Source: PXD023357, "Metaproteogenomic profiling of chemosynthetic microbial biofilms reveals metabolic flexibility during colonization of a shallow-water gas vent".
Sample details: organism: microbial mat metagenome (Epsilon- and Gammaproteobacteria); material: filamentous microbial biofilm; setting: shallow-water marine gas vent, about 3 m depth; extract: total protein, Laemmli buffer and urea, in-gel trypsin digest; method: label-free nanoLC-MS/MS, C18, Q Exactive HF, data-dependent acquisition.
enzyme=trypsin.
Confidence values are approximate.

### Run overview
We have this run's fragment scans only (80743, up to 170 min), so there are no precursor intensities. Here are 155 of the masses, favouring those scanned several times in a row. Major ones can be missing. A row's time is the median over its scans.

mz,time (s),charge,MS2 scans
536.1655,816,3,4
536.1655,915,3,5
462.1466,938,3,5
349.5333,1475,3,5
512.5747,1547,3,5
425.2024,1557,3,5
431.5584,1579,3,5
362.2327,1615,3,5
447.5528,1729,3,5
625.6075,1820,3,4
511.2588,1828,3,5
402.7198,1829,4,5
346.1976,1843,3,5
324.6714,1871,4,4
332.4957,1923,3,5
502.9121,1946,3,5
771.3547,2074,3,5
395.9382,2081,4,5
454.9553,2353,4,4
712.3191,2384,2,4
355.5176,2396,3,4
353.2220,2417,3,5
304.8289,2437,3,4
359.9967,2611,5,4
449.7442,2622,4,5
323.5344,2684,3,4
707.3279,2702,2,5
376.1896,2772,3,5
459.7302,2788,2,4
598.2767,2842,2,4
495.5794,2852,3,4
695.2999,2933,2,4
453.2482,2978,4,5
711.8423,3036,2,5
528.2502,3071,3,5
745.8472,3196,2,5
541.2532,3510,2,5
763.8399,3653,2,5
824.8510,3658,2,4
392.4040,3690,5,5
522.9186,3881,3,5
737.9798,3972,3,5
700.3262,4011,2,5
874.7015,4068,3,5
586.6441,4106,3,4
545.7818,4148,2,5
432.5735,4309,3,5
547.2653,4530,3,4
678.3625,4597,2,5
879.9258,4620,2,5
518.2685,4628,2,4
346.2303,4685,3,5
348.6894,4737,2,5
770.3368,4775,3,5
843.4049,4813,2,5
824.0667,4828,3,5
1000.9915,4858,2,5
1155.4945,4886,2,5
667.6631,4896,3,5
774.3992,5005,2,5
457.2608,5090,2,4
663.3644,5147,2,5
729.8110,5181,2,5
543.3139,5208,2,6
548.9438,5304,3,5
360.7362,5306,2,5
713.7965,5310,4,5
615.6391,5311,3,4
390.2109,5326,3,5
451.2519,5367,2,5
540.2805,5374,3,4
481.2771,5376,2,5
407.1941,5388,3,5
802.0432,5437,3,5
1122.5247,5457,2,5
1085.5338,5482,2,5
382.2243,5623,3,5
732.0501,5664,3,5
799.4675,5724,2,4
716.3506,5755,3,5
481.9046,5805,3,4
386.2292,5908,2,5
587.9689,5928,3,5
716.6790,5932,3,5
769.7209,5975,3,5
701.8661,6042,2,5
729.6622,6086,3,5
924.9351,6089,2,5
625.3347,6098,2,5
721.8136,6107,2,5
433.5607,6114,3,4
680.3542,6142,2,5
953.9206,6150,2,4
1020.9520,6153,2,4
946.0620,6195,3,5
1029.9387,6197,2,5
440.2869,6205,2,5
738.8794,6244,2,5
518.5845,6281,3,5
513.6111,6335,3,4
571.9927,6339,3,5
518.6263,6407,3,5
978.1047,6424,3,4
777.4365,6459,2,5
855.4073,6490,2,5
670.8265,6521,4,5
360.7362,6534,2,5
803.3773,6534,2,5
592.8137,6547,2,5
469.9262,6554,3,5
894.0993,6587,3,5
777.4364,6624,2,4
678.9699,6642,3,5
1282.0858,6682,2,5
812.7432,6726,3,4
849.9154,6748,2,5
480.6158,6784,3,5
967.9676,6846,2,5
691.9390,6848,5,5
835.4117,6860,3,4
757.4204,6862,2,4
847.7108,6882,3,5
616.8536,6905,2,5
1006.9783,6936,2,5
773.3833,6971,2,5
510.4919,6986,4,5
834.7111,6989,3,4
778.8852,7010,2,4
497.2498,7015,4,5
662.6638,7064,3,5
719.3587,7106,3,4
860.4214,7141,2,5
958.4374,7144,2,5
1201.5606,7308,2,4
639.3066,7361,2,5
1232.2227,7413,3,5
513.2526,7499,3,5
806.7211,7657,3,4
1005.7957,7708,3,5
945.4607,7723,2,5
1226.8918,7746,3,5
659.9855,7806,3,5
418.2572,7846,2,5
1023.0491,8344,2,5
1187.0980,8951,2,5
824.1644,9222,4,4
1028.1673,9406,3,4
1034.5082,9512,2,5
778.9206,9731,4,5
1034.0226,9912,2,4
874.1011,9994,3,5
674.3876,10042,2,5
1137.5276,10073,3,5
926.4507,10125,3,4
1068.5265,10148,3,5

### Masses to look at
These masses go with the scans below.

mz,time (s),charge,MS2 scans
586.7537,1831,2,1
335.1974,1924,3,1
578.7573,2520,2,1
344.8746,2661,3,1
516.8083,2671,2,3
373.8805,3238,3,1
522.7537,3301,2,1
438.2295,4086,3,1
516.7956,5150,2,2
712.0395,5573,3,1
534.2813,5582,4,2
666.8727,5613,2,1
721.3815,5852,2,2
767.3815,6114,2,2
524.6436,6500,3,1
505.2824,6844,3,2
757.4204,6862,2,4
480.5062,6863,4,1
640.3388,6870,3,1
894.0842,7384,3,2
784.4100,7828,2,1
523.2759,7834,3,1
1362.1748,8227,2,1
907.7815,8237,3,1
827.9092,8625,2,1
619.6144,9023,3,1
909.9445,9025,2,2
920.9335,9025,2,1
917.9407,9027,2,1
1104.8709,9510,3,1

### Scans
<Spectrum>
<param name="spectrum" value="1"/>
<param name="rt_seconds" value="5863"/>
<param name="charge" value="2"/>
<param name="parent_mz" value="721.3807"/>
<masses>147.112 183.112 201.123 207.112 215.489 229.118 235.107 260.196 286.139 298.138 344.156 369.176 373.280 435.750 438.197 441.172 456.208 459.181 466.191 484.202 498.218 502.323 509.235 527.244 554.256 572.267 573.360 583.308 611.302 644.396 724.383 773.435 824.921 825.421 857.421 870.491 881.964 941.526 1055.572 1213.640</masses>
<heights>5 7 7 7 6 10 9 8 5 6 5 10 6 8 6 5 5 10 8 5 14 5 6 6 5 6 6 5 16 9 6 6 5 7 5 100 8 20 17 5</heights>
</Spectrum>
Leading candidate: LDGTNAPEAAEILK 99%
Fragment assignments:
147.112 y1
260.196 y2
373.280 y3
502.323 y4
573.360 y5
644.396 y6
773.435 y7
870.491 y8
435.750 y8^2+
941.526 y9
1055.572 y10
1213.640 y12
229.118 b2
286.139 b3
572.267 b6
369.176 b4-H2O
484.202 b5-NH3
554.256 b6-H2O
201.123 a2
298.138 int. APE
344.156 int. GTNA
498.218 int. PEAAE
611.302 int. PEAAEI

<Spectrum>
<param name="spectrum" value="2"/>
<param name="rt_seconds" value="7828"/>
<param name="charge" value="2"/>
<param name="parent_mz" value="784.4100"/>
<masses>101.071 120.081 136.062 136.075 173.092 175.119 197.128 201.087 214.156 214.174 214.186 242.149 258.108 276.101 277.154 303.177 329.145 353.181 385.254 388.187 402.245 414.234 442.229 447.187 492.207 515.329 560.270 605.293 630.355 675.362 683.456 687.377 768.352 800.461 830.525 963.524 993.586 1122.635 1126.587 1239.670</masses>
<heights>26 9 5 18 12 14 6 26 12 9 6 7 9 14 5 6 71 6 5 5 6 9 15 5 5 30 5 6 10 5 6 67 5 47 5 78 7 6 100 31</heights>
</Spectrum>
Leading candidate: AEQIYYIGDLVQR 99%
Fragment assignments:
175.119 y1
303.177 y2
402.245 y3
515.329 y4
630.355 y5
687.377 y6
800.461 y7
963.524 y8
1126.587 y9
1239.670 y10
201.087 b2
329.145 b3
442.229 b4
605.293 b5
768.352 b6
675.362 y11-H2O^2+
173.092 a2
414.234 a4
214.156 int. QI-CO
242.149 int. QI
258.108 int. EQ
277.154 int. IY
101.071 imm. Q
136.075 imm. Y

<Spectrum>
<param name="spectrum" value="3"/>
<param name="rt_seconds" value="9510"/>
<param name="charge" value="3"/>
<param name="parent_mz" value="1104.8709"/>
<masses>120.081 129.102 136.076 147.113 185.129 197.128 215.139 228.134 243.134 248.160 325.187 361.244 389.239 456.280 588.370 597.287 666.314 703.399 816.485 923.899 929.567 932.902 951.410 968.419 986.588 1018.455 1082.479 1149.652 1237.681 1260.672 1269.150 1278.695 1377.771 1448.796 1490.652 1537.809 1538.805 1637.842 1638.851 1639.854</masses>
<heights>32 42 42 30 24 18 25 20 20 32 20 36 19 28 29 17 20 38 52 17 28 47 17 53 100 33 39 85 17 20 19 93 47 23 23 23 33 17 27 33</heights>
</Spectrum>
Leading candidate: [-17.0265]-QLEKDTERDNFMSSAEAVEYGLIDQVLTK 99%
Fragment assignments:
147.113 y1
248.160 y2
361.244 y3
588.370 y5
703.399 y6
816.485 y7
929.567 y8
986.588 y9
1149.652 y10
1278.695 y11
1377.771 y12
1448.796 y13
597.287 b5
1490.652 b12
932.902 b16^2+
968.419 b17^2+
1082.479 b19^2+
129.102 y1-H2O
456.280 y8-H2O^2+
1260.672 y11-H2O
923.899 b16-H2O^2+
197.128 a2
215.139 int. LT
228.134 int. QV
243.134 int. LE
120.081 imm. F
136.076 imm. Y

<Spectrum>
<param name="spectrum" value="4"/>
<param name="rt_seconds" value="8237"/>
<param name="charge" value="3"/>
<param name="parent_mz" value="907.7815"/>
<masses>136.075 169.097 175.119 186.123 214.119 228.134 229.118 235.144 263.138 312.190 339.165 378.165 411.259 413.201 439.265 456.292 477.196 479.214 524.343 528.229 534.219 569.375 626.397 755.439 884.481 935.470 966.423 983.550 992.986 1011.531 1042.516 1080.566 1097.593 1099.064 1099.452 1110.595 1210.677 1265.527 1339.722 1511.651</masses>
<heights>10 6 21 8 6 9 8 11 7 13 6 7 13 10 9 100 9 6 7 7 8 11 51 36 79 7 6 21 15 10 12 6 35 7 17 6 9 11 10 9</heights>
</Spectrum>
Leading candidate: VYDTSGPYTDPTVEINVDEGIPAIR 90%
Fragment assignments:
175.119 y1
456.292 y4
569.375 y5
626.397 y6
755.439 y7
263.138 b2
378.165 b3
479.214 b4
1099.452 b10
439.265 y4-NH3
992.986 y18-NH3^2+
966.423 b9-H2O
235.144 a2
169.097 int. PA
186.123 int. NV-CO
214.119 int. NV
228.134 int. IN
229.118 int. VE
413.201 int. DPTV
477.196 int. PYTD
136.075 imm. Y

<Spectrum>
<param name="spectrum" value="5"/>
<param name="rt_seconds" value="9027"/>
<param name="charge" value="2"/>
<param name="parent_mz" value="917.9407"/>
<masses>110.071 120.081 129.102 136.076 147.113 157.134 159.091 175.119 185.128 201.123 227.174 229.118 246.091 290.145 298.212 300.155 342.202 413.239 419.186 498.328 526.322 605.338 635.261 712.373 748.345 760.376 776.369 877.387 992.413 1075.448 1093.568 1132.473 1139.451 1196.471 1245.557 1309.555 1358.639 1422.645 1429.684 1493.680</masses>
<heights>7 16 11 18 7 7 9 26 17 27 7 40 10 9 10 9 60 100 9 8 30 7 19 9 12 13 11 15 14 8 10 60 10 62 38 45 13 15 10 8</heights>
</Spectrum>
Leading candidate: DIIAILGM[+15.9949]DELSEEDR 99%
Fragment assignments:
175.119 y1
290.145 y2
419.186 y3
635.261 y5
748.345 y6
877.387 y7
992.413 y8
1139.451 y9
1196.471 y10
1309.555 y11
1422.645 y12
1493.680 y13
229.118 b2
342.202 b3
413.239 b4
526.322 b5
1075.448 y9-CH4SO
1132.473 y10-CH4SO
1245.557 y11-CH4SO
1358.639 y12-CH4SO
1429.684 y13-CH4SO
201.123 a2
498.328 a5
157.134 int. IA-CO
185.128 int. IA
227.174 int. II
298.212 int. IIA

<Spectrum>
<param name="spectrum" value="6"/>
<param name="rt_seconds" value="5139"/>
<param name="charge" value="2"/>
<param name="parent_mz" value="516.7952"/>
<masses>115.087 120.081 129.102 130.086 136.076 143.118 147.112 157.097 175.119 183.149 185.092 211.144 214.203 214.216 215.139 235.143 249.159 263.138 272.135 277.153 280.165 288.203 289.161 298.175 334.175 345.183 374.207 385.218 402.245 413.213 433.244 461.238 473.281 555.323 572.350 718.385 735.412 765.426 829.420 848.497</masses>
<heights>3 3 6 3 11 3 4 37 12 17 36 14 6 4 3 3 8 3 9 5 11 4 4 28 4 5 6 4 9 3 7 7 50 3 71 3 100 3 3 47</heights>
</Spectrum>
Leading candidate: SPLYVAINR 99%
Fragment assignments:
175.119 y1
289.161 y2
402.245 y3
473.281 y4
572.350 y5
735.412 y6
848.497 y7
185.092 b2
298.175 b3
461.238 b4
272.135 y2-NH3
385.218 y3-NH3
555.323 y5-NH3
718.385 y6-NH3
280.165 b3-H2O
157.097 a2
433.244 a4
183.149 int. PL-CO
211.144 int. PL
235.143 int. YV-CO
249.159 int. LY-CO
263.138 int. YV
277.153 int. LY
334.175 int. YVA
374.207 int. PLY
136.076 imm. Y

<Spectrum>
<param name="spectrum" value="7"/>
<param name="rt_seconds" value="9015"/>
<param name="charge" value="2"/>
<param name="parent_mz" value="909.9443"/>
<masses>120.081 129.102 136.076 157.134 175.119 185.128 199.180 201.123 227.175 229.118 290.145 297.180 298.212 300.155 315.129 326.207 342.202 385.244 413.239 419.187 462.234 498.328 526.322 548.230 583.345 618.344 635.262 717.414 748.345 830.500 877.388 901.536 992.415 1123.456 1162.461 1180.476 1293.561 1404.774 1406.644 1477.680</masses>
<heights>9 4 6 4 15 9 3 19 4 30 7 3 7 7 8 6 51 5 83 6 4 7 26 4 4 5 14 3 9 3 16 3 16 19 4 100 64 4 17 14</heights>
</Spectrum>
Against scan 5, the neutral mass is about 15.99 Da lighter. Shared peaks include scan 5's b5, y1, y2, y3, y5, y6, y7 and y8. Moved by the same mass: that scan's y9 to 1123.456, y10 to 1180.476, y11 to 1293.561, y12 to 1406.644, y13 to 1477.680.
Leading candidate: DIIAILGMDELSEEDR 99%
Fragment assignments:
175.119 y1
290.145 y2
419.187 y3
548.230 y4
635.262 y5
748.345 y6
877.388 y7
992.415 y8
1123.456 y9
1180.476 y10
1293.561 y11
1406.644 y12
1477.680 y13
229.118 b2
342.202 b3
413.239 b4
526.322 b5
1162.461 y10-H2O
201.123 a2
385.244 a4
498.328 a5
157.134 int. IA-CO
185.128 int. IA
199.180 int. II-CO
227.175 int. II
298.212 int. IIA

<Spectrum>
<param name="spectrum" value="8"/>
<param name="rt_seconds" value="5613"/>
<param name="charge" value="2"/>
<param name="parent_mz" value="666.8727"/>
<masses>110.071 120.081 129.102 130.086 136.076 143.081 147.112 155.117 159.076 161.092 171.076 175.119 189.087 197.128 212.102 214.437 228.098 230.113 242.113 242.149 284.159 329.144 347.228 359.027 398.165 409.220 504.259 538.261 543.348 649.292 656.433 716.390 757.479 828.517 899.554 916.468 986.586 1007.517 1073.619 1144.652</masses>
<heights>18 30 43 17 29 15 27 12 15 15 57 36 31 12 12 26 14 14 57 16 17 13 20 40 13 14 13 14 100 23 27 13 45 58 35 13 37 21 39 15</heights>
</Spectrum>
Leading candidate: STASSAATLPVSLK 99%
Fragment assignments:
147.112 y1
347.228 y3
543.348 y5
656.433 y6
757.479 y7
828.517 y8
899.554 y9
986.586 y10
1073.619 y11
1144.652 y12
189.087 b2
129.102 y1-H2O
130.086 y1-NH3
171.076 b2-H2O
242.113 b3-H2O
329.144 b4-H2O
161.092 a2
143.081 int. AA
159.076 int. AS
197.128 int. PV
212.102 int. SAA-H2O
230.113 int. SAA
284.159 int. PVS

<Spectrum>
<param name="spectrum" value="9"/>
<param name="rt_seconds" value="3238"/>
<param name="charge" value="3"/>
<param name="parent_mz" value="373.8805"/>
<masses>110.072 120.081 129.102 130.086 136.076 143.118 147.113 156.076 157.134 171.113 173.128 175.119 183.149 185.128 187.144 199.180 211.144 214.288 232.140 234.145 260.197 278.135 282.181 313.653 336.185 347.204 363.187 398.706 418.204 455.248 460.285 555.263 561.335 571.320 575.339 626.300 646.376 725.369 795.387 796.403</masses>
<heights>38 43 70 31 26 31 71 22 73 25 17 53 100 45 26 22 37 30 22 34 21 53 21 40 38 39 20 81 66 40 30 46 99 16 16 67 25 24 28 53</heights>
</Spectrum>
Leading candidate: LPIAVAHGEGR 99%
Fragment assignments:
175.119 y1
232.140 y2
418.204 y4
555.263 y5
278.135 y5^2+
626.300 y6
313.653 y6^2+
725.369 y7
363.187 y7^2+
796.403 y8
398.706 y8^2+
455.248 y9^2+
336.185 y10^3+
211.144 b2
183.149 a2
143.118 int. AV-CO
157.134 int. IA-CO
171.113 int. AV
185.128 int. IA
282.181 int. PIA
110.072 imm. H

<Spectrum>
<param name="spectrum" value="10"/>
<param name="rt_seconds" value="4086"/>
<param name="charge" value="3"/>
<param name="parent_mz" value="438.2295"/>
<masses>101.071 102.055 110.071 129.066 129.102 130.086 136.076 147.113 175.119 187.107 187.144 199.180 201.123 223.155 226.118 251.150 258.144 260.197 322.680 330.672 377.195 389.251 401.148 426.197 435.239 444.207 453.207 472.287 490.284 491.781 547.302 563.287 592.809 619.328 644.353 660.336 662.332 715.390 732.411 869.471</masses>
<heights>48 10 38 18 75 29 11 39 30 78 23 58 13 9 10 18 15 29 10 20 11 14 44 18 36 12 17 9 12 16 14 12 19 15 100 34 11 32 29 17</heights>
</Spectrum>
Leading candidate: GASDIHIETLEK 99%
Fragment assignments:
147.113 y1
490.284 y4
619.328 y5
732.411 y6
869.471 y7
435.239 y7^2+
491.781 y8^2+
592.809 y10^2+
129.066 b2
444.207 b5
129.102 y1-H2O
130.086 y1-NH3
258.144 y2-H2O
715.390 y6-NH3
426.197 b5-H2O
101.071 a2
453.207 int. SDIH
102.055 imm. E
110.071 imm. H

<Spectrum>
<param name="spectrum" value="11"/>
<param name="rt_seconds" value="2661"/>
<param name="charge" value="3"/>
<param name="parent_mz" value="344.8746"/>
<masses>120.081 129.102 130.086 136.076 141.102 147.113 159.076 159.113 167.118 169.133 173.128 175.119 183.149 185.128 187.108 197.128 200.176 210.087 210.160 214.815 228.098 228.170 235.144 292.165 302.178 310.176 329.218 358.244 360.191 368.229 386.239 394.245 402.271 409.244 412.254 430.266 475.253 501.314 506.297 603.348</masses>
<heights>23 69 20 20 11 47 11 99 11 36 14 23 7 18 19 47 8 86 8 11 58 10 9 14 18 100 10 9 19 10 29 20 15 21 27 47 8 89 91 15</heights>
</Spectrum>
Leading candidate: KVTTPPVYK 99%
Fragment assignments:
147.113 y1
310.176 y2
409.244 y3
506.297 y4
603.348 y5
302.178 y5^2+
228.170 b2
329.218 b3
430.266 b4
129.102 y1-H2O
130.086 y1-NH3
292.165 y2-H2O
210.160 b2-H2O
412.254 b4-H2O
200.176 a2
402.271 a4
360.191 int. PVY
136.076 imm. Y

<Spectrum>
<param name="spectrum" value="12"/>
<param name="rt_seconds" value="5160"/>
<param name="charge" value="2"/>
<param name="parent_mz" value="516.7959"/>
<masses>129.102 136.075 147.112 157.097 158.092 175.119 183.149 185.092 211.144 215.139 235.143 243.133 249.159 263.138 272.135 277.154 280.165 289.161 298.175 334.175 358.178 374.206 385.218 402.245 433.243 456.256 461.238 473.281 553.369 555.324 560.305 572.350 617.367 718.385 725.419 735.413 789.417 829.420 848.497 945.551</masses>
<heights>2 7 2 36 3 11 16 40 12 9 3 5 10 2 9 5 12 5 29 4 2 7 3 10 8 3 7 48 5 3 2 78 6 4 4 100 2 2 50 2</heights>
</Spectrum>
Same precursor as scan 6 and at about the same time. The peaks in common include that scan's b4, y1, y2, y3, y4, y5, y6 and y7.
Leading candidate: SPLYVAINR 99%
Fragment assignments:
175.119 y1
289.161 y2
402.245 y3
473.281 y4
572.350 y5
735.413 y6
848.497 y7
945.551 y8
185.092 b2
298.175 b3
461.238 b4
560.305 b5
158.092 y1-NH3
272.135 y2-NH3
385.218 y3-NH3
456.256 y4-NH3
555.324 y5-NH3
718.385 y6-NH3
280.165 b3-H2O
157.097 a2
433.243 a4
183.149 int. PL-CO
211.144 int. PL
235.143 int. YV-CO
249.159 int. LY-CO
263.138 int. YV
277.154 int. LY
334.175 int. YVA
374.206 int. PLY
136.075 imm. Y

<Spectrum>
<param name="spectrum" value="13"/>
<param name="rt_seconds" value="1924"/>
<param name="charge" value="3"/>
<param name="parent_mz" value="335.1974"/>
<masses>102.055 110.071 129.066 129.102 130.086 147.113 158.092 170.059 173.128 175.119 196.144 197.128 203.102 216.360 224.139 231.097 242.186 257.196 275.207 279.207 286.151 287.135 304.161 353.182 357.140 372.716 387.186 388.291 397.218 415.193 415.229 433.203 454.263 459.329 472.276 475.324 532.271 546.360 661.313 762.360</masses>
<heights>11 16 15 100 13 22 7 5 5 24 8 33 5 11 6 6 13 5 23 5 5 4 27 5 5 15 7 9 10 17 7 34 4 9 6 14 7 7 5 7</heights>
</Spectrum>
Leading candidate: QIESSAIKK 99%
Fragment assignments:
147.113 y1
275.207 y2
388.291 y3
459.329 y4
546.360 y5
129.102 y1-H2O
130.086 y1-NH3
257.196 y2-H2O
372.716 y7-H2O^2+
224.139 b2-H2O
353.182 b3-H2O
102.055 imm. E

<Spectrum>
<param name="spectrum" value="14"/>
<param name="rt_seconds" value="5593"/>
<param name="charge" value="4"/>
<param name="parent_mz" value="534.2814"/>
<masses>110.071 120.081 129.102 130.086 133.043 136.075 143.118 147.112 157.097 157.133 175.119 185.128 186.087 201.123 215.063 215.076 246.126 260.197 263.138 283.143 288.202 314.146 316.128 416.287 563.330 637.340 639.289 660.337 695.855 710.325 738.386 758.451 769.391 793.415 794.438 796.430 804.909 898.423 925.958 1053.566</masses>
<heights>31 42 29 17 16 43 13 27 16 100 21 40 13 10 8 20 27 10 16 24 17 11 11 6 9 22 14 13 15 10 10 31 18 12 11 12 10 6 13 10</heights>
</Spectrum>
Leading candidate: AIVGANAFAHESGIHQDGVLK 99%
Fragment assignments:
147.112 y1
260.197 y2
416.287 y4
796.430 y7
1053.566 y10
660.337 y12^2+
695.855 y13^2+
769.391 y14^2+
804.909 y15^2+
925.958 y18^2+
185.128 b2
129.102 y1-H2O
130.086 y1-NH3
157.133 a2
157.097 int. VG
186.087 int. AN
314.146 int. GANA
110.071 imm. H
120.081 imm. F

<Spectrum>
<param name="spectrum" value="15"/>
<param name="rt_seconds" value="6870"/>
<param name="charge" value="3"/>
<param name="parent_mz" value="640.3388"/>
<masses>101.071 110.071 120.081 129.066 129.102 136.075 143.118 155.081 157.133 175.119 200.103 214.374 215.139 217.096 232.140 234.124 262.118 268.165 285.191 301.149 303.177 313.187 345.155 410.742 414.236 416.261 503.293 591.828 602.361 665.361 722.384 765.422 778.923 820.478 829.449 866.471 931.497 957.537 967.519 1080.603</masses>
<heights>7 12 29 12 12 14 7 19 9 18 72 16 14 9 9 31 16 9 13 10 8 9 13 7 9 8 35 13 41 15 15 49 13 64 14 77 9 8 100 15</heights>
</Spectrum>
Leading candidate: NFTLNFGPAHPAAHGVLR 90%
Fragment assignments:
175.119 y1
820.478 y8
410.742 y8^2+
957.537 y9
591.828 y12^2+
665.361 y13^2+
722.384 y14^2+
778.923 y15^2+
829.449 y16^2+
262.118 b2
345.155 b3-H2O
234.124 a2
110.071 imm. H
120.081 imm. F

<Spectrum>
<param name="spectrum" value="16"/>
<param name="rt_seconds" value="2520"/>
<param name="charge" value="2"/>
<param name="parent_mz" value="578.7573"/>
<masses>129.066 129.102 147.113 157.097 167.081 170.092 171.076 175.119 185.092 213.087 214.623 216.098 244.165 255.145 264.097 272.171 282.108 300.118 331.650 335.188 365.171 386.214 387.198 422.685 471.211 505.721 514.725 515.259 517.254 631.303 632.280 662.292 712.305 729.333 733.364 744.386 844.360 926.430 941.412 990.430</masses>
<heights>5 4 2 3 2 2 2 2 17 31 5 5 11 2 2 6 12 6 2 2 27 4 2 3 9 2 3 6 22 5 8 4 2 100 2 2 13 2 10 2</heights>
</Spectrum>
Leading candidate: AGSPDPDMNPR 99%
Fragment assignments:
175.119 y1
272.171 y2
386.214 y3
517.254 y4
632.280 y5
729.333 y6
365.171 y6^2+
844.360 y7
422.685 y7^2+
941.412 y8
471.211 y8^2+
514.725 y9^2+
129.066 b2
216.098 b3
255.145 y2-NH3
712.305 y6-NH3
505.721 y9-H2O^2+
157.097 int. SP-CO
167.081 int. SP-H2O
185.092 int. SP
213.087 int. PD
282.108 int. SPD-H2O
300.118 int. SPD

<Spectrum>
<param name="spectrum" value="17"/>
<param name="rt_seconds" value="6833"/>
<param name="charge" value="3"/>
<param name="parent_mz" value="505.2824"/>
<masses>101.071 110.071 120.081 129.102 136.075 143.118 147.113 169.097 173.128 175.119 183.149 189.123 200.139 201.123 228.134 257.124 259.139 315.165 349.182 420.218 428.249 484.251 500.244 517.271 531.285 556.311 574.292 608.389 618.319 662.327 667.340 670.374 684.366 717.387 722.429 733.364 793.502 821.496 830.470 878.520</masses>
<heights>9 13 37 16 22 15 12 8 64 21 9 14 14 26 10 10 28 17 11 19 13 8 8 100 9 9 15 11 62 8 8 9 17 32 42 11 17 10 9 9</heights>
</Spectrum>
Leading candidate: TVNIQQLVTPASSR 99%
Fragment assignments:
175.119 y1
349.182 y3
420.218 y4
517.271 y5
259.139 y5^2+
618.319 y6
717.387 y7
830.470 y8
201.123 b2
315.165 b3
428.249 b4
556.311 b5
684.366 b6
500.244 y5-NH3
667.340 b6-NH3
173.128 a2
169.097 int. PA
200.139 int. NI-CO
228.134 int. NI
257.124 int. QQ
484.251 int. NIQQ
101.071 imm. Q

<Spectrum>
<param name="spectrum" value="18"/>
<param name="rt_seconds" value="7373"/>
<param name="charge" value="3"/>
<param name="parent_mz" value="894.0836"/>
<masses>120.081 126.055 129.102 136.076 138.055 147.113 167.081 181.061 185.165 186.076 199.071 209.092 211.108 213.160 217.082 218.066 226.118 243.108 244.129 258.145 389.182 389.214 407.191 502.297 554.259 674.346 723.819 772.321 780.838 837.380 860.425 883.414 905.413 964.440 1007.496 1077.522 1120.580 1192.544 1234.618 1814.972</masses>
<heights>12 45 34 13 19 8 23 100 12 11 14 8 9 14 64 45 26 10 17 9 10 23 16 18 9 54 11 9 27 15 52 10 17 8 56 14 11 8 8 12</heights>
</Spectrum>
Leading candidate: DKYFVDHPDSNQNISW[+31.9898]GDINRK 35%; or none of these 65%
Fragment assignments:
147.113 y1
1007.496 y8
1120.580 y9
1234.618 y10
244.129 b2
407.191 b3
554.259 b4
905.413 b7
723.819 b12^2+
780.838 b13^2+
837.380 b14^2+
129.102 y1-H2O
226.118 b2-H2O
389.182 b3-H2O
772.321 b13-NH3^2+
120.081 imm. F
136.076 imm. Y

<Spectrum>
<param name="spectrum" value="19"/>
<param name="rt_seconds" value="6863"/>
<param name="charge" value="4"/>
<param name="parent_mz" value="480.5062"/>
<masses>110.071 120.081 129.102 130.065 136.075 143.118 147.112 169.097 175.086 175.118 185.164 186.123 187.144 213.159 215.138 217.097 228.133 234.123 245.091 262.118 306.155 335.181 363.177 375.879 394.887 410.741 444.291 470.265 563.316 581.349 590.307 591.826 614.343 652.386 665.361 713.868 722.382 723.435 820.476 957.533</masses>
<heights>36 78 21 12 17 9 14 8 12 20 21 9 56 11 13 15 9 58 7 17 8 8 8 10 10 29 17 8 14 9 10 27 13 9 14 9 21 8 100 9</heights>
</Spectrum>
Same neutral mass as scan 15, in a different charge state and at about the same time. Shared peaks include scan 15's b2, y1, y8, y8^2+, y9, y12^2+, y13^2+ and y14^2+.
Leading candidate: NFTLNFGPAHPAAHGVLR 99%
Fragment assignments:
175.118 y1
444.291 y4
581.349 y5
652.386 y6
820.476 y8
410.741 y8^2+
957.533 y9
563.316 y11^2+
375.879 y11^3+
591.826 y12^2+
394.887 y12^3+
665.361 y13^2+
722.382 y14^2+
262.118 b2
713.868 y14-NH3^2+
245.091 b2-NH3
234.123 a2
169.097 int. PA
185.164 int. VL-CO
187.144 int. TL-CO
213.159 int. VL
215.138 int. TL
228.133 int. LN
306.155 int. PAH
363.177 int. GPAH
110.071 imm. H
120.081 imm. F

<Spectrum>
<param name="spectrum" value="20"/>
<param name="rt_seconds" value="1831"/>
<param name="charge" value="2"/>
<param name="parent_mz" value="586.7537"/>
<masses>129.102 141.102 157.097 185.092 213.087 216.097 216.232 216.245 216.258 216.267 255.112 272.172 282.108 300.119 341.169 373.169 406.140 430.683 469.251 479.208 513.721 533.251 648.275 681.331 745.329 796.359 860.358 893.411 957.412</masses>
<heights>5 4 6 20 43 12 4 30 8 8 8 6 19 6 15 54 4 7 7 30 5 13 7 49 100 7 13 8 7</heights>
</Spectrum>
Relative to scan 16, the neutral mass is about 15.99 Da heavier. Shared peaks include that scan's b3 and y2. Shifted by that mass, divided by the ion's charge: scan 16's y4 to 533.251, y5 to 648.275, y6 to 745.329, y6^2+ to 373.169, y7 to 860.358.
Leading candidate: AGSPDPDM[+15.9949]NPR 99%
Fragment assignments:
272.172 y2
533.251 y4
648.275 y5
745.329 y6
373.169 y6^2+
860.358 y7
430.683 y7^2+
957.412 y8
479.208 y8^2+
216.097 b3
469.251 y4-CH4SO
681.331 y6-CH4SO
341.169 y6-CH4SO^2+
796.359 y7-CH4SO
893.411 y8-CH4SO
513.721 y9-H2O^2+
157.097 int. SP-CO
185.092 int. SP
213.087 int. PD
282.108 int. SPD-H2O
300.119 int. SPD

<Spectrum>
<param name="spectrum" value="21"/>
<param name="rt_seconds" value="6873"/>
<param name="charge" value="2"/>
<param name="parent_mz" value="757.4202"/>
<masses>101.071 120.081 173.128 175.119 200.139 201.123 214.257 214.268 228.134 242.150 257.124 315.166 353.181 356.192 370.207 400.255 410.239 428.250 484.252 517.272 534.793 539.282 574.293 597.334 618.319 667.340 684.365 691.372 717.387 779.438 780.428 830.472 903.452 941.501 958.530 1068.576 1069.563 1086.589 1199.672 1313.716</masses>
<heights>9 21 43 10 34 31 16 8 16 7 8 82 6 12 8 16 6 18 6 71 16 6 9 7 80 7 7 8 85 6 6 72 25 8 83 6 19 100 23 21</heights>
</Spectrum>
Same neutral mass as scan 17, at another charge. The peaks in common include that scan's b3, b4, b6, y1, y5, y6, y7 and y8.
Leading candidate: TVNIQQLVTPASSR 99%
Fragment assignments:
175.119 y1
517.272 y5
618.319 y6
717.387 y7
830.472 y8
958.530 y9
1086.589 y10
1199.672 y11
1313.716 y12
201.123 b2
315.166 b3
428.250 b4
684.365 b6
941.501 y9-NH3
1068.576 y10-H2O
1069.563 y10-NH3
534.793 y10-H2O^2+
410.239 b4-H2O
539.282 b5-NH3
667.340 b6-NH3
779.438 b7-H2O
780.428 b7-NH3
173.128 a2
400.255 a4
200.139 int. NI-CO
228.134 int. NI
242.150 int. IQ
257.124 int. QQ
356.192 int. NIQ
370.207 int. IQQ
484.252 int. NIQQ
101.071 imm. Q

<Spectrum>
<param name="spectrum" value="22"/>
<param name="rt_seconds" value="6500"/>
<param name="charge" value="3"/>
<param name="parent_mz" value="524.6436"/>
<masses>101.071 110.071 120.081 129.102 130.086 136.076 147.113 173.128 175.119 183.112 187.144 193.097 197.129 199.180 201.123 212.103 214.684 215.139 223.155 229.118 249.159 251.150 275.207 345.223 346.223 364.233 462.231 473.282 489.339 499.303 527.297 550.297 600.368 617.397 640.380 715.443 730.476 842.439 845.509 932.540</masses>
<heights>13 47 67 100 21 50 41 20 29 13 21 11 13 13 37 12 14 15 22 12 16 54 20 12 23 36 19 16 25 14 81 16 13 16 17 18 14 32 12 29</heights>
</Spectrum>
Leading candidate: HLLYISDLQTLKK 99%
Fragment assignments:
147.113 y1
275.207 y2
489.339 y4
617.397 y5
730.476 y6
845.509 y7
932.540 y8
251.150 b2
364.233 b3
527.297 b4
640.380 b5
842.439 b7
129.102 y1-H2O
130.086 y1-NH3
600.368 y5-NH3
346.223 b3-H2O
223.155 a2
499.303 a4
173.128 int. IS-CO
183.112 int. IS-H2O
187.144 int. TL-CO
197.129 int. TL-H2O
201.123 int. IS
215.139 int. TL
229.118 int. DL
101.071 imm. Q
110.071 imm. H
136.076 imm. Y

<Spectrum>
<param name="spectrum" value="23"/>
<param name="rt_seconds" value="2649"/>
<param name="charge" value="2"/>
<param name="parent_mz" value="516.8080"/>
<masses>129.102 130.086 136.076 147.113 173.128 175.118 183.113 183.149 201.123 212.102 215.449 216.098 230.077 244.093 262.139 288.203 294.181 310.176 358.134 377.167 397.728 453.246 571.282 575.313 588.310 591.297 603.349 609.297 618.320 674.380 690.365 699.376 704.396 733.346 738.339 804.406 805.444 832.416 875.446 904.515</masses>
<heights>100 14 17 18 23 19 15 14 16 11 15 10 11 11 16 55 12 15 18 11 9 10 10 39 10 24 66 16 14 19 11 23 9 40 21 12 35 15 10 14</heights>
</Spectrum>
The same neutral mass as scan 11, at another charge and at about the same time. Shared peaks include scan 11's y1, y2 and y5.
Leading candidate: KVTTPPVYK 99%
Fragment assignments:
147.113 y1
310.176 y2
603.349 y5
704.396 y6
805.444 y7
904.515 y8
129.102 y1-H2O
130.086 y1-NH3
294.181 int. PPV
136.076 imm. Y

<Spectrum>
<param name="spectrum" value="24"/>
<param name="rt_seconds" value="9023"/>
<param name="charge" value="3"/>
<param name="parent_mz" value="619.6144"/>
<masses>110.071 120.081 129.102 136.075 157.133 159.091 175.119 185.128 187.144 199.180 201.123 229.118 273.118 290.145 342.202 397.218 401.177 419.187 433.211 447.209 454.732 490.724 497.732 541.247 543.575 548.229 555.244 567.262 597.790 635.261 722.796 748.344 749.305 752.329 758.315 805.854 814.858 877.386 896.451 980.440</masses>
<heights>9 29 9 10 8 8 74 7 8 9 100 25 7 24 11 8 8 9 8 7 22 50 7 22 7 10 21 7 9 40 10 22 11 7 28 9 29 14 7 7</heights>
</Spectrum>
Compared with scan 7, this peptide measures about 37.95 Da heavier. Shared peaks include scan 7's b3, y1, y2, y3, y4, y5, y6 and y7.
Leading candidate: DIIAILGMDELSEEDR with a calcium ion in place of two protons (+37.947 Da) (unlocalised) 90%
Fragment assignments:
175.119 y1
290.145 y2
419.187 y3
548.229 y4
635.261 y5
748.344 y6
877.386 y7
722.796 y12^2+
758.315 y13^2+
814.858 y14^2+
543.575 y14^3+
229.118 b2
342.202 b3
980.440 b9
273.118 y2-NH3
401.177 y3-H2O
749.305 y13-H2O^2+
805.854 y14-H2O^2+
201.123 a2
157.133 int. IA-CO
185.128 int. IA

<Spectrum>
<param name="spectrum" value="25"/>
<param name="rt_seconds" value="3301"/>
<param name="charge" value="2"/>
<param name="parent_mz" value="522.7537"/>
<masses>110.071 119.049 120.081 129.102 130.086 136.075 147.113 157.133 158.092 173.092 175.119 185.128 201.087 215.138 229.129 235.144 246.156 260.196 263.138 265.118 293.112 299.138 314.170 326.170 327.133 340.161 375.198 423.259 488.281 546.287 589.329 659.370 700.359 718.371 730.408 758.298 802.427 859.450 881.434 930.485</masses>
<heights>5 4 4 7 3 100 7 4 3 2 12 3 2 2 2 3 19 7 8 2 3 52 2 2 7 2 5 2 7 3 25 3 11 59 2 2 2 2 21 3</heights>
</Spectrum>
Leading candidate: YYETLEAR 99%
Fragment assignments:
175.119 y1
246.156 y2
375.198 y3
488.281 y4
589.329 y5
718.371 y6
881.434 y7
327.133 b2
158.092 y1-NH3
229.129 y2-NH3
700.359 y6-H2O
299.138 a2
173.092 int. EA-CO
201.087 int. EA
215.138 int. TL
265.118 int. YE-CO
293.112 int. YE
314.170 int. LEA
136.075 imm. Y

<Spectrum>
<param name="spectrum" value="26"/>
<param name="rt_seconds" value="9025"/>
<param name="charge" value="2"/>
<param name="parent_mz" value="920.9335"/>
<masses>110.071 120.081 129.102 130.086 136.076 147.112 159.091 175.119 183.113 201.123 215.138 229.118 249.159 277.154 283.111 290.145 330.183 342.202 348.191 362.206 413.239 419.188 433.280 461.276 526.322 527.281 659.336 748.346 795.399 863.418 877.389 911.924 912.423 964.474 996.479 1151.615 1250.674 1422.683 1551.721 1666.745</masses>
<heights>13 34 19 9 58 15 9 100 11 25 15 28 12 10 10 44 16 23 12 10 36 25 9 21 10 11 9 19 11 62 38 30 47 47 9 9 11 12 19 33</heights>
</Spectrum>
Against scan 7, the neutral mass is about 21.98 Da heavier. Shared peaks include scan 7's b3, b4, b5, y1, y2, y3, y6 and y7.
Leading candidate: DIIAILGMDELSEEDR plus a sodium ion in place of a proton (+21.982 Da), site not determined 90%
Fragment assignments:
175.119 y1
290.145 y2
419.188 y3
748.346 y6
877.389 y7
863.418 y15^2+
229.118 b2
342.202 b3
413.239 b4
526.322 b5
964.474 b9
1422.683 b13
1551.721 b14
1666.745 b15
201.123 a2
911.924 precursor-H2O^2+
912.423 precursor-NH3^2+

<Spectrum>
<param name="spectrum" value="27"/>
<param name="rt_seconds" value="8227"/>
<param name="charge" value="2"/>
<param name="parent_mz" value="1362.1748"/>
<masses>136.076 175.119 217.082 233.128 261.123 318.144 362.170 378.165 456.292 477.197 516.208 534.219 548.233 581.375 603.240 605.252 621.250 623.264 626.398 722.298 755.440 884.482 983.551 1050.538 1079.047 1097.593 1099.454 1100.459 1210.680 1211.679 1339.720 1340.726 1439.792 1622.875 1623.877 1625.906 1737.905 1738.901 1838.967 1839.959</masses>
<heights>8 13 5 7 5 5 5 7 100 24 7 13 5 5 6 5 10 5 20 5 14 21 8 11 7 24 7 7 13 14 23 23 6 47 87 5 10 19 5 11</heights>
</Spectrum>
Leading candidate: VYDTSGPYTDPTVEINVDEGIPAIR via the M+2 peak 90%
Fragment assignments:
175.119 y1
456.292 y4
626.398 y6
755.440 y7
1622.875 y15
1737.905 y16
378.165 b3
623.264 b6
1099.454 b10
548.233 b5-H2O
605.252 b6-H2O
318.144 int. GPY
362.170 int. PYT
477.197 int. PYTD
136.076 imm. Y
1100.459 b10 isotope
1623.877 y15 isotope
1738.901 y16 isotope

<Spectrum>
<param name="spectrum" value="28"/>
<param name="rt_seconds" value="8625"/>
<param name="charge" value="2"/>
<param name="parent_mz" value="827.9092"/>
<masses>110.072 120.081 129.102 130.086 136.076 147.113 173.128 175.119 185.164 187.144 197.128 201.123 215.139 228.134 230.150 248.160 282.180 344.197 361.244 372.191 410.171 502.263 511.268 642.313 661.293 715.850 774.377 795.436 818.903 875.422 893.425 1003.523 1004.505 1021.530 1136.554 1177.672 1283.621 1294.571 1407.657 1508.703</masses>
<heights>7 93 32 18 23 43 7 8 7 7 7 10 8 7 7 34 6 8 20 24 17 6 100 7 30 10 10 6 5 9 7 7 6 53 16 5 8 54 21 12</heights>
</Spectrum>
Leading candidate: [-17.0265]-QLFFDPERYDLTK 99%
Fragment assignments:
147.113 y1
248.160 y2
361.244 y3
795.436 y6
1021.530 y8
511.268 y8^2+
1136.554 y9
1283.621 y10
642.313 y10^2+
715.850 y11^2+
372.191 b3
1294.571 b10
1407.657 b11
1508.703 b12
129.102 y1-H2O
130.086 y1-NH3
230.150 y2-H2O
1003.523 y8-H2O
1004.505 y8-NH3
502.263 y8-H2O^2+
197.128 a2
344.197 a3
818.903 precursor-H2O^2+
187.144 int. LT-CO
215.139 int. LT
410.171 int. FFD
661.293 int. PERYD
774.377 int. PERYDL
120.081 imm. F
136.076 imm. Y

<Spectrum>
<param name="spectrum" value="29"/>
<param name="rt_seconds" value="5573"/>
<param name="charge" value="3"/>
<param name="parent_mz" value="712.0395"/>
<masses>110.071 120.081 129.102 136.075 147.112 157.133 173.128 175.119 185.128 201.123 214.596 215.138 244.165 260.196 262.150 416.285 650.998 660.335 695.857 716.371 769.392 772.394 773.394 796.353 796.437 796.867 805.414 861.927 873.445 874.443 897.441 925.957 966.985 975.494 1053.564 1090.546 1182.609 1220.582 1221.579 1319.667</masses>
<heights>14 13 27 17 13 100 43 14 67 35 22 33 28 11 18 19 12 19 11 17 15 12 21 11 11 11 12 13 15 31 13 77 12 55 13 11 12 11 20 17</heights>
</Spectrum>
Same neutral mass as scan 14, at another charge and at about the same time. Recurring here: scan 14's y2, y4, y7, y10, y12^2+, y13^2+, y14^2+ and y18^2+.
Leading candidate: AIVGANAFAHESGIHQDGVLK 99%
Fragment assignments:
147.112 y1
260.196 y2
416.285 y4
796.437 y7
1053.564 y10
1182.609 y11
1319.667 y12
660.335 y12^2+
695.857 y13^2+
769.392 y14^2+
861.927 y16^2+
897.441 y17^2+
925.957 y18^2+
975.494 y19^2+
185.128 b2
129.102 y1-H2O
966.985 y19-NH3^2+
157.133 a2
110.071 imm. H
120.081 imm. F

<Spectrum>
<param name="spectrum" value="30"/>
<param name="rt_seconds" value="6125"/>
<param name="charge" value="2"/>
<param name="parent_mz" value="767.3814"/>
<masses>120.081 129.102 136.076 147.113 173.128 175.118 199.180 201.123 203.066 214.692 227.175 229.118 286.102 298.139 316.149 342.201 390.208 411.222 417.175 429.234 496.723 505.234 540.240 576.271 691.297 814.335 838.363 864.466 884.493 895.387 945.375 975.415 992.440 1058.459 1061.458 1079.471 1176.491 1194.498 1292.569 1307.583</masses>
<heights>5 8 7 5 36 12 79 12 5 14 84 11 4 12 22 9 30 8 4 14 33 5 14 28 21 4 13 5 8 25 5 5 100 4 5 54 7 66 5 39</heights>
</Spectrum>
Leading candidate: none found

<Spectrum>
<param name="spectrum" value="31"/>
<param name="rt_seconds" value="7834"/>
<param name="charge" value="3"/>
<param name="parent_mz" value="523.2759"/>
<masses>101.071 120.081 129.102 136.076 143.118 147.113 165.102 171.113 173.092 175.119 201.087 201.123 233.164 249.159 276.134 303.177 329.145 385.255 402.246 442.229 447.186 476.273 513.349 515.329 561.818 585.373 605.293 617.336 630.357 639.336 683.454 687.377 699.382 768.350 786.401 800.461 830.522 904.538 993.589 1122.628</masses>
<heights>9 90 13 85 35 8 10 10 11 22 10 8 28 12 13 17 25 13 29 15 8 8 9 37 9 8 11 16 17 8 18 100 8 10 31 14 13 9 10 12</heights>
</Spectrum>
Same neutral mass as scan 2, at another charge and at about the same time. Recurring here: scan 2's b6, y1, y2, y3, y4, y5, y6 and y7.
Leading candidate: AEQIYYIGDLVQR 99%
Fragment assignments:
175.119 y1
303.177 y2
402.246 y3
515.329 y4
630.357 y5
687.377 y6
800.461 y7
201.087 b2
329.145 b3
442.229 b4
605.293 b5
768.350 b6
173.092 a2
101.071 imm. Q
136.076 imm. Y
Likely interfering peptide: AVFQEYFGIKPLR/3 at m/z 523.29, with b2 171.113, y3 385.255, y4 513.349, y6 683.454, y7 830.522, y8 993.589, y9 1122.628

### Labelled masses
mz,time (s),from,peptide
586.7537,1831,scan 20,AGSPDPDM[+15.9949]NPR
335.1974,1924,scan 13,QIESSAIKK
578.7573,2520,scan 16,AGSPDPDMNPR
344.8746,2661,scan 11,KVTTPPVYK
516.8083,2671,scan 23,KVTTPPVYK
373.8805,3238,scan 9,LPIAVAHGEGR
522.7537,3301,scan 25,YYETLEAR
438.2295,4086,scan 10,GASDIHIETLEK
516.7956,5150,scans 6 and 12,SPLYVAINR
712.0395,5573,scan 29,AIVGANAFAHESGIHQDGVLK
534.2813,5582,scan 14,AIVGANAFAHESGIHQDGVLK
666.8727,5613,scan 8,STASSAATLPVSLK
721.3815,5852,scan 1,LDGTNAPEAAEILK
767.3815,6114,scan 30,no label
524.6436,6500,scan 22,HLLYISDLQTLKK
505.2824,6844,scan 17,TVNIQQLVTPASSR
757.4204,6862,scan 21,TVNIQQLVTPASSR
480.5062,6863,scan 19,NFTLNFGPAHPAAHGVLR
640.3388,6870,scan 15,NFTLNFGPAHPAAHGVLR
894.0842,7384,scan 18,DKYFVDHPDSNQNISW[+31.9898]GDINRK (only a guess)
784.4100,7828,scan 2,AEQIYYIGDLVQR
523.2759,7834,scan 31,AEQIYYIGDLVQR
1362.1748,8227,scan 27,VYDTSGPYTDPTVEINVDEGIPAIR via the M+2 peak
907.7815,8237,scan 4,VYDTSGPYTDPTVEINVDEGIPAIR
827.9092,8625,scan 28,[-17.0265]-QLFFDPERYDLTK
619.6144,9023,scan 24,DIIAILGMDELSEEDR with a calcium ion in place of two protons (+37.947 Da); the site is not settled
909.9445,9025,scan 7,DIIAILGMDELSEEDR
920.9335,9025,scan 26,"DIIAILGMDELSEEDR and a sodium ion in place of a proton (+21.982 Da), position not fixed by the fragments"
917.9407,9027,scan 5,DIIAILGM[+15.9949]DELSEEDR
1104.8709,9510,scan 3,[-17.0265]-QLEKDTERDNFMSSAEAVEYGLIDQVLTK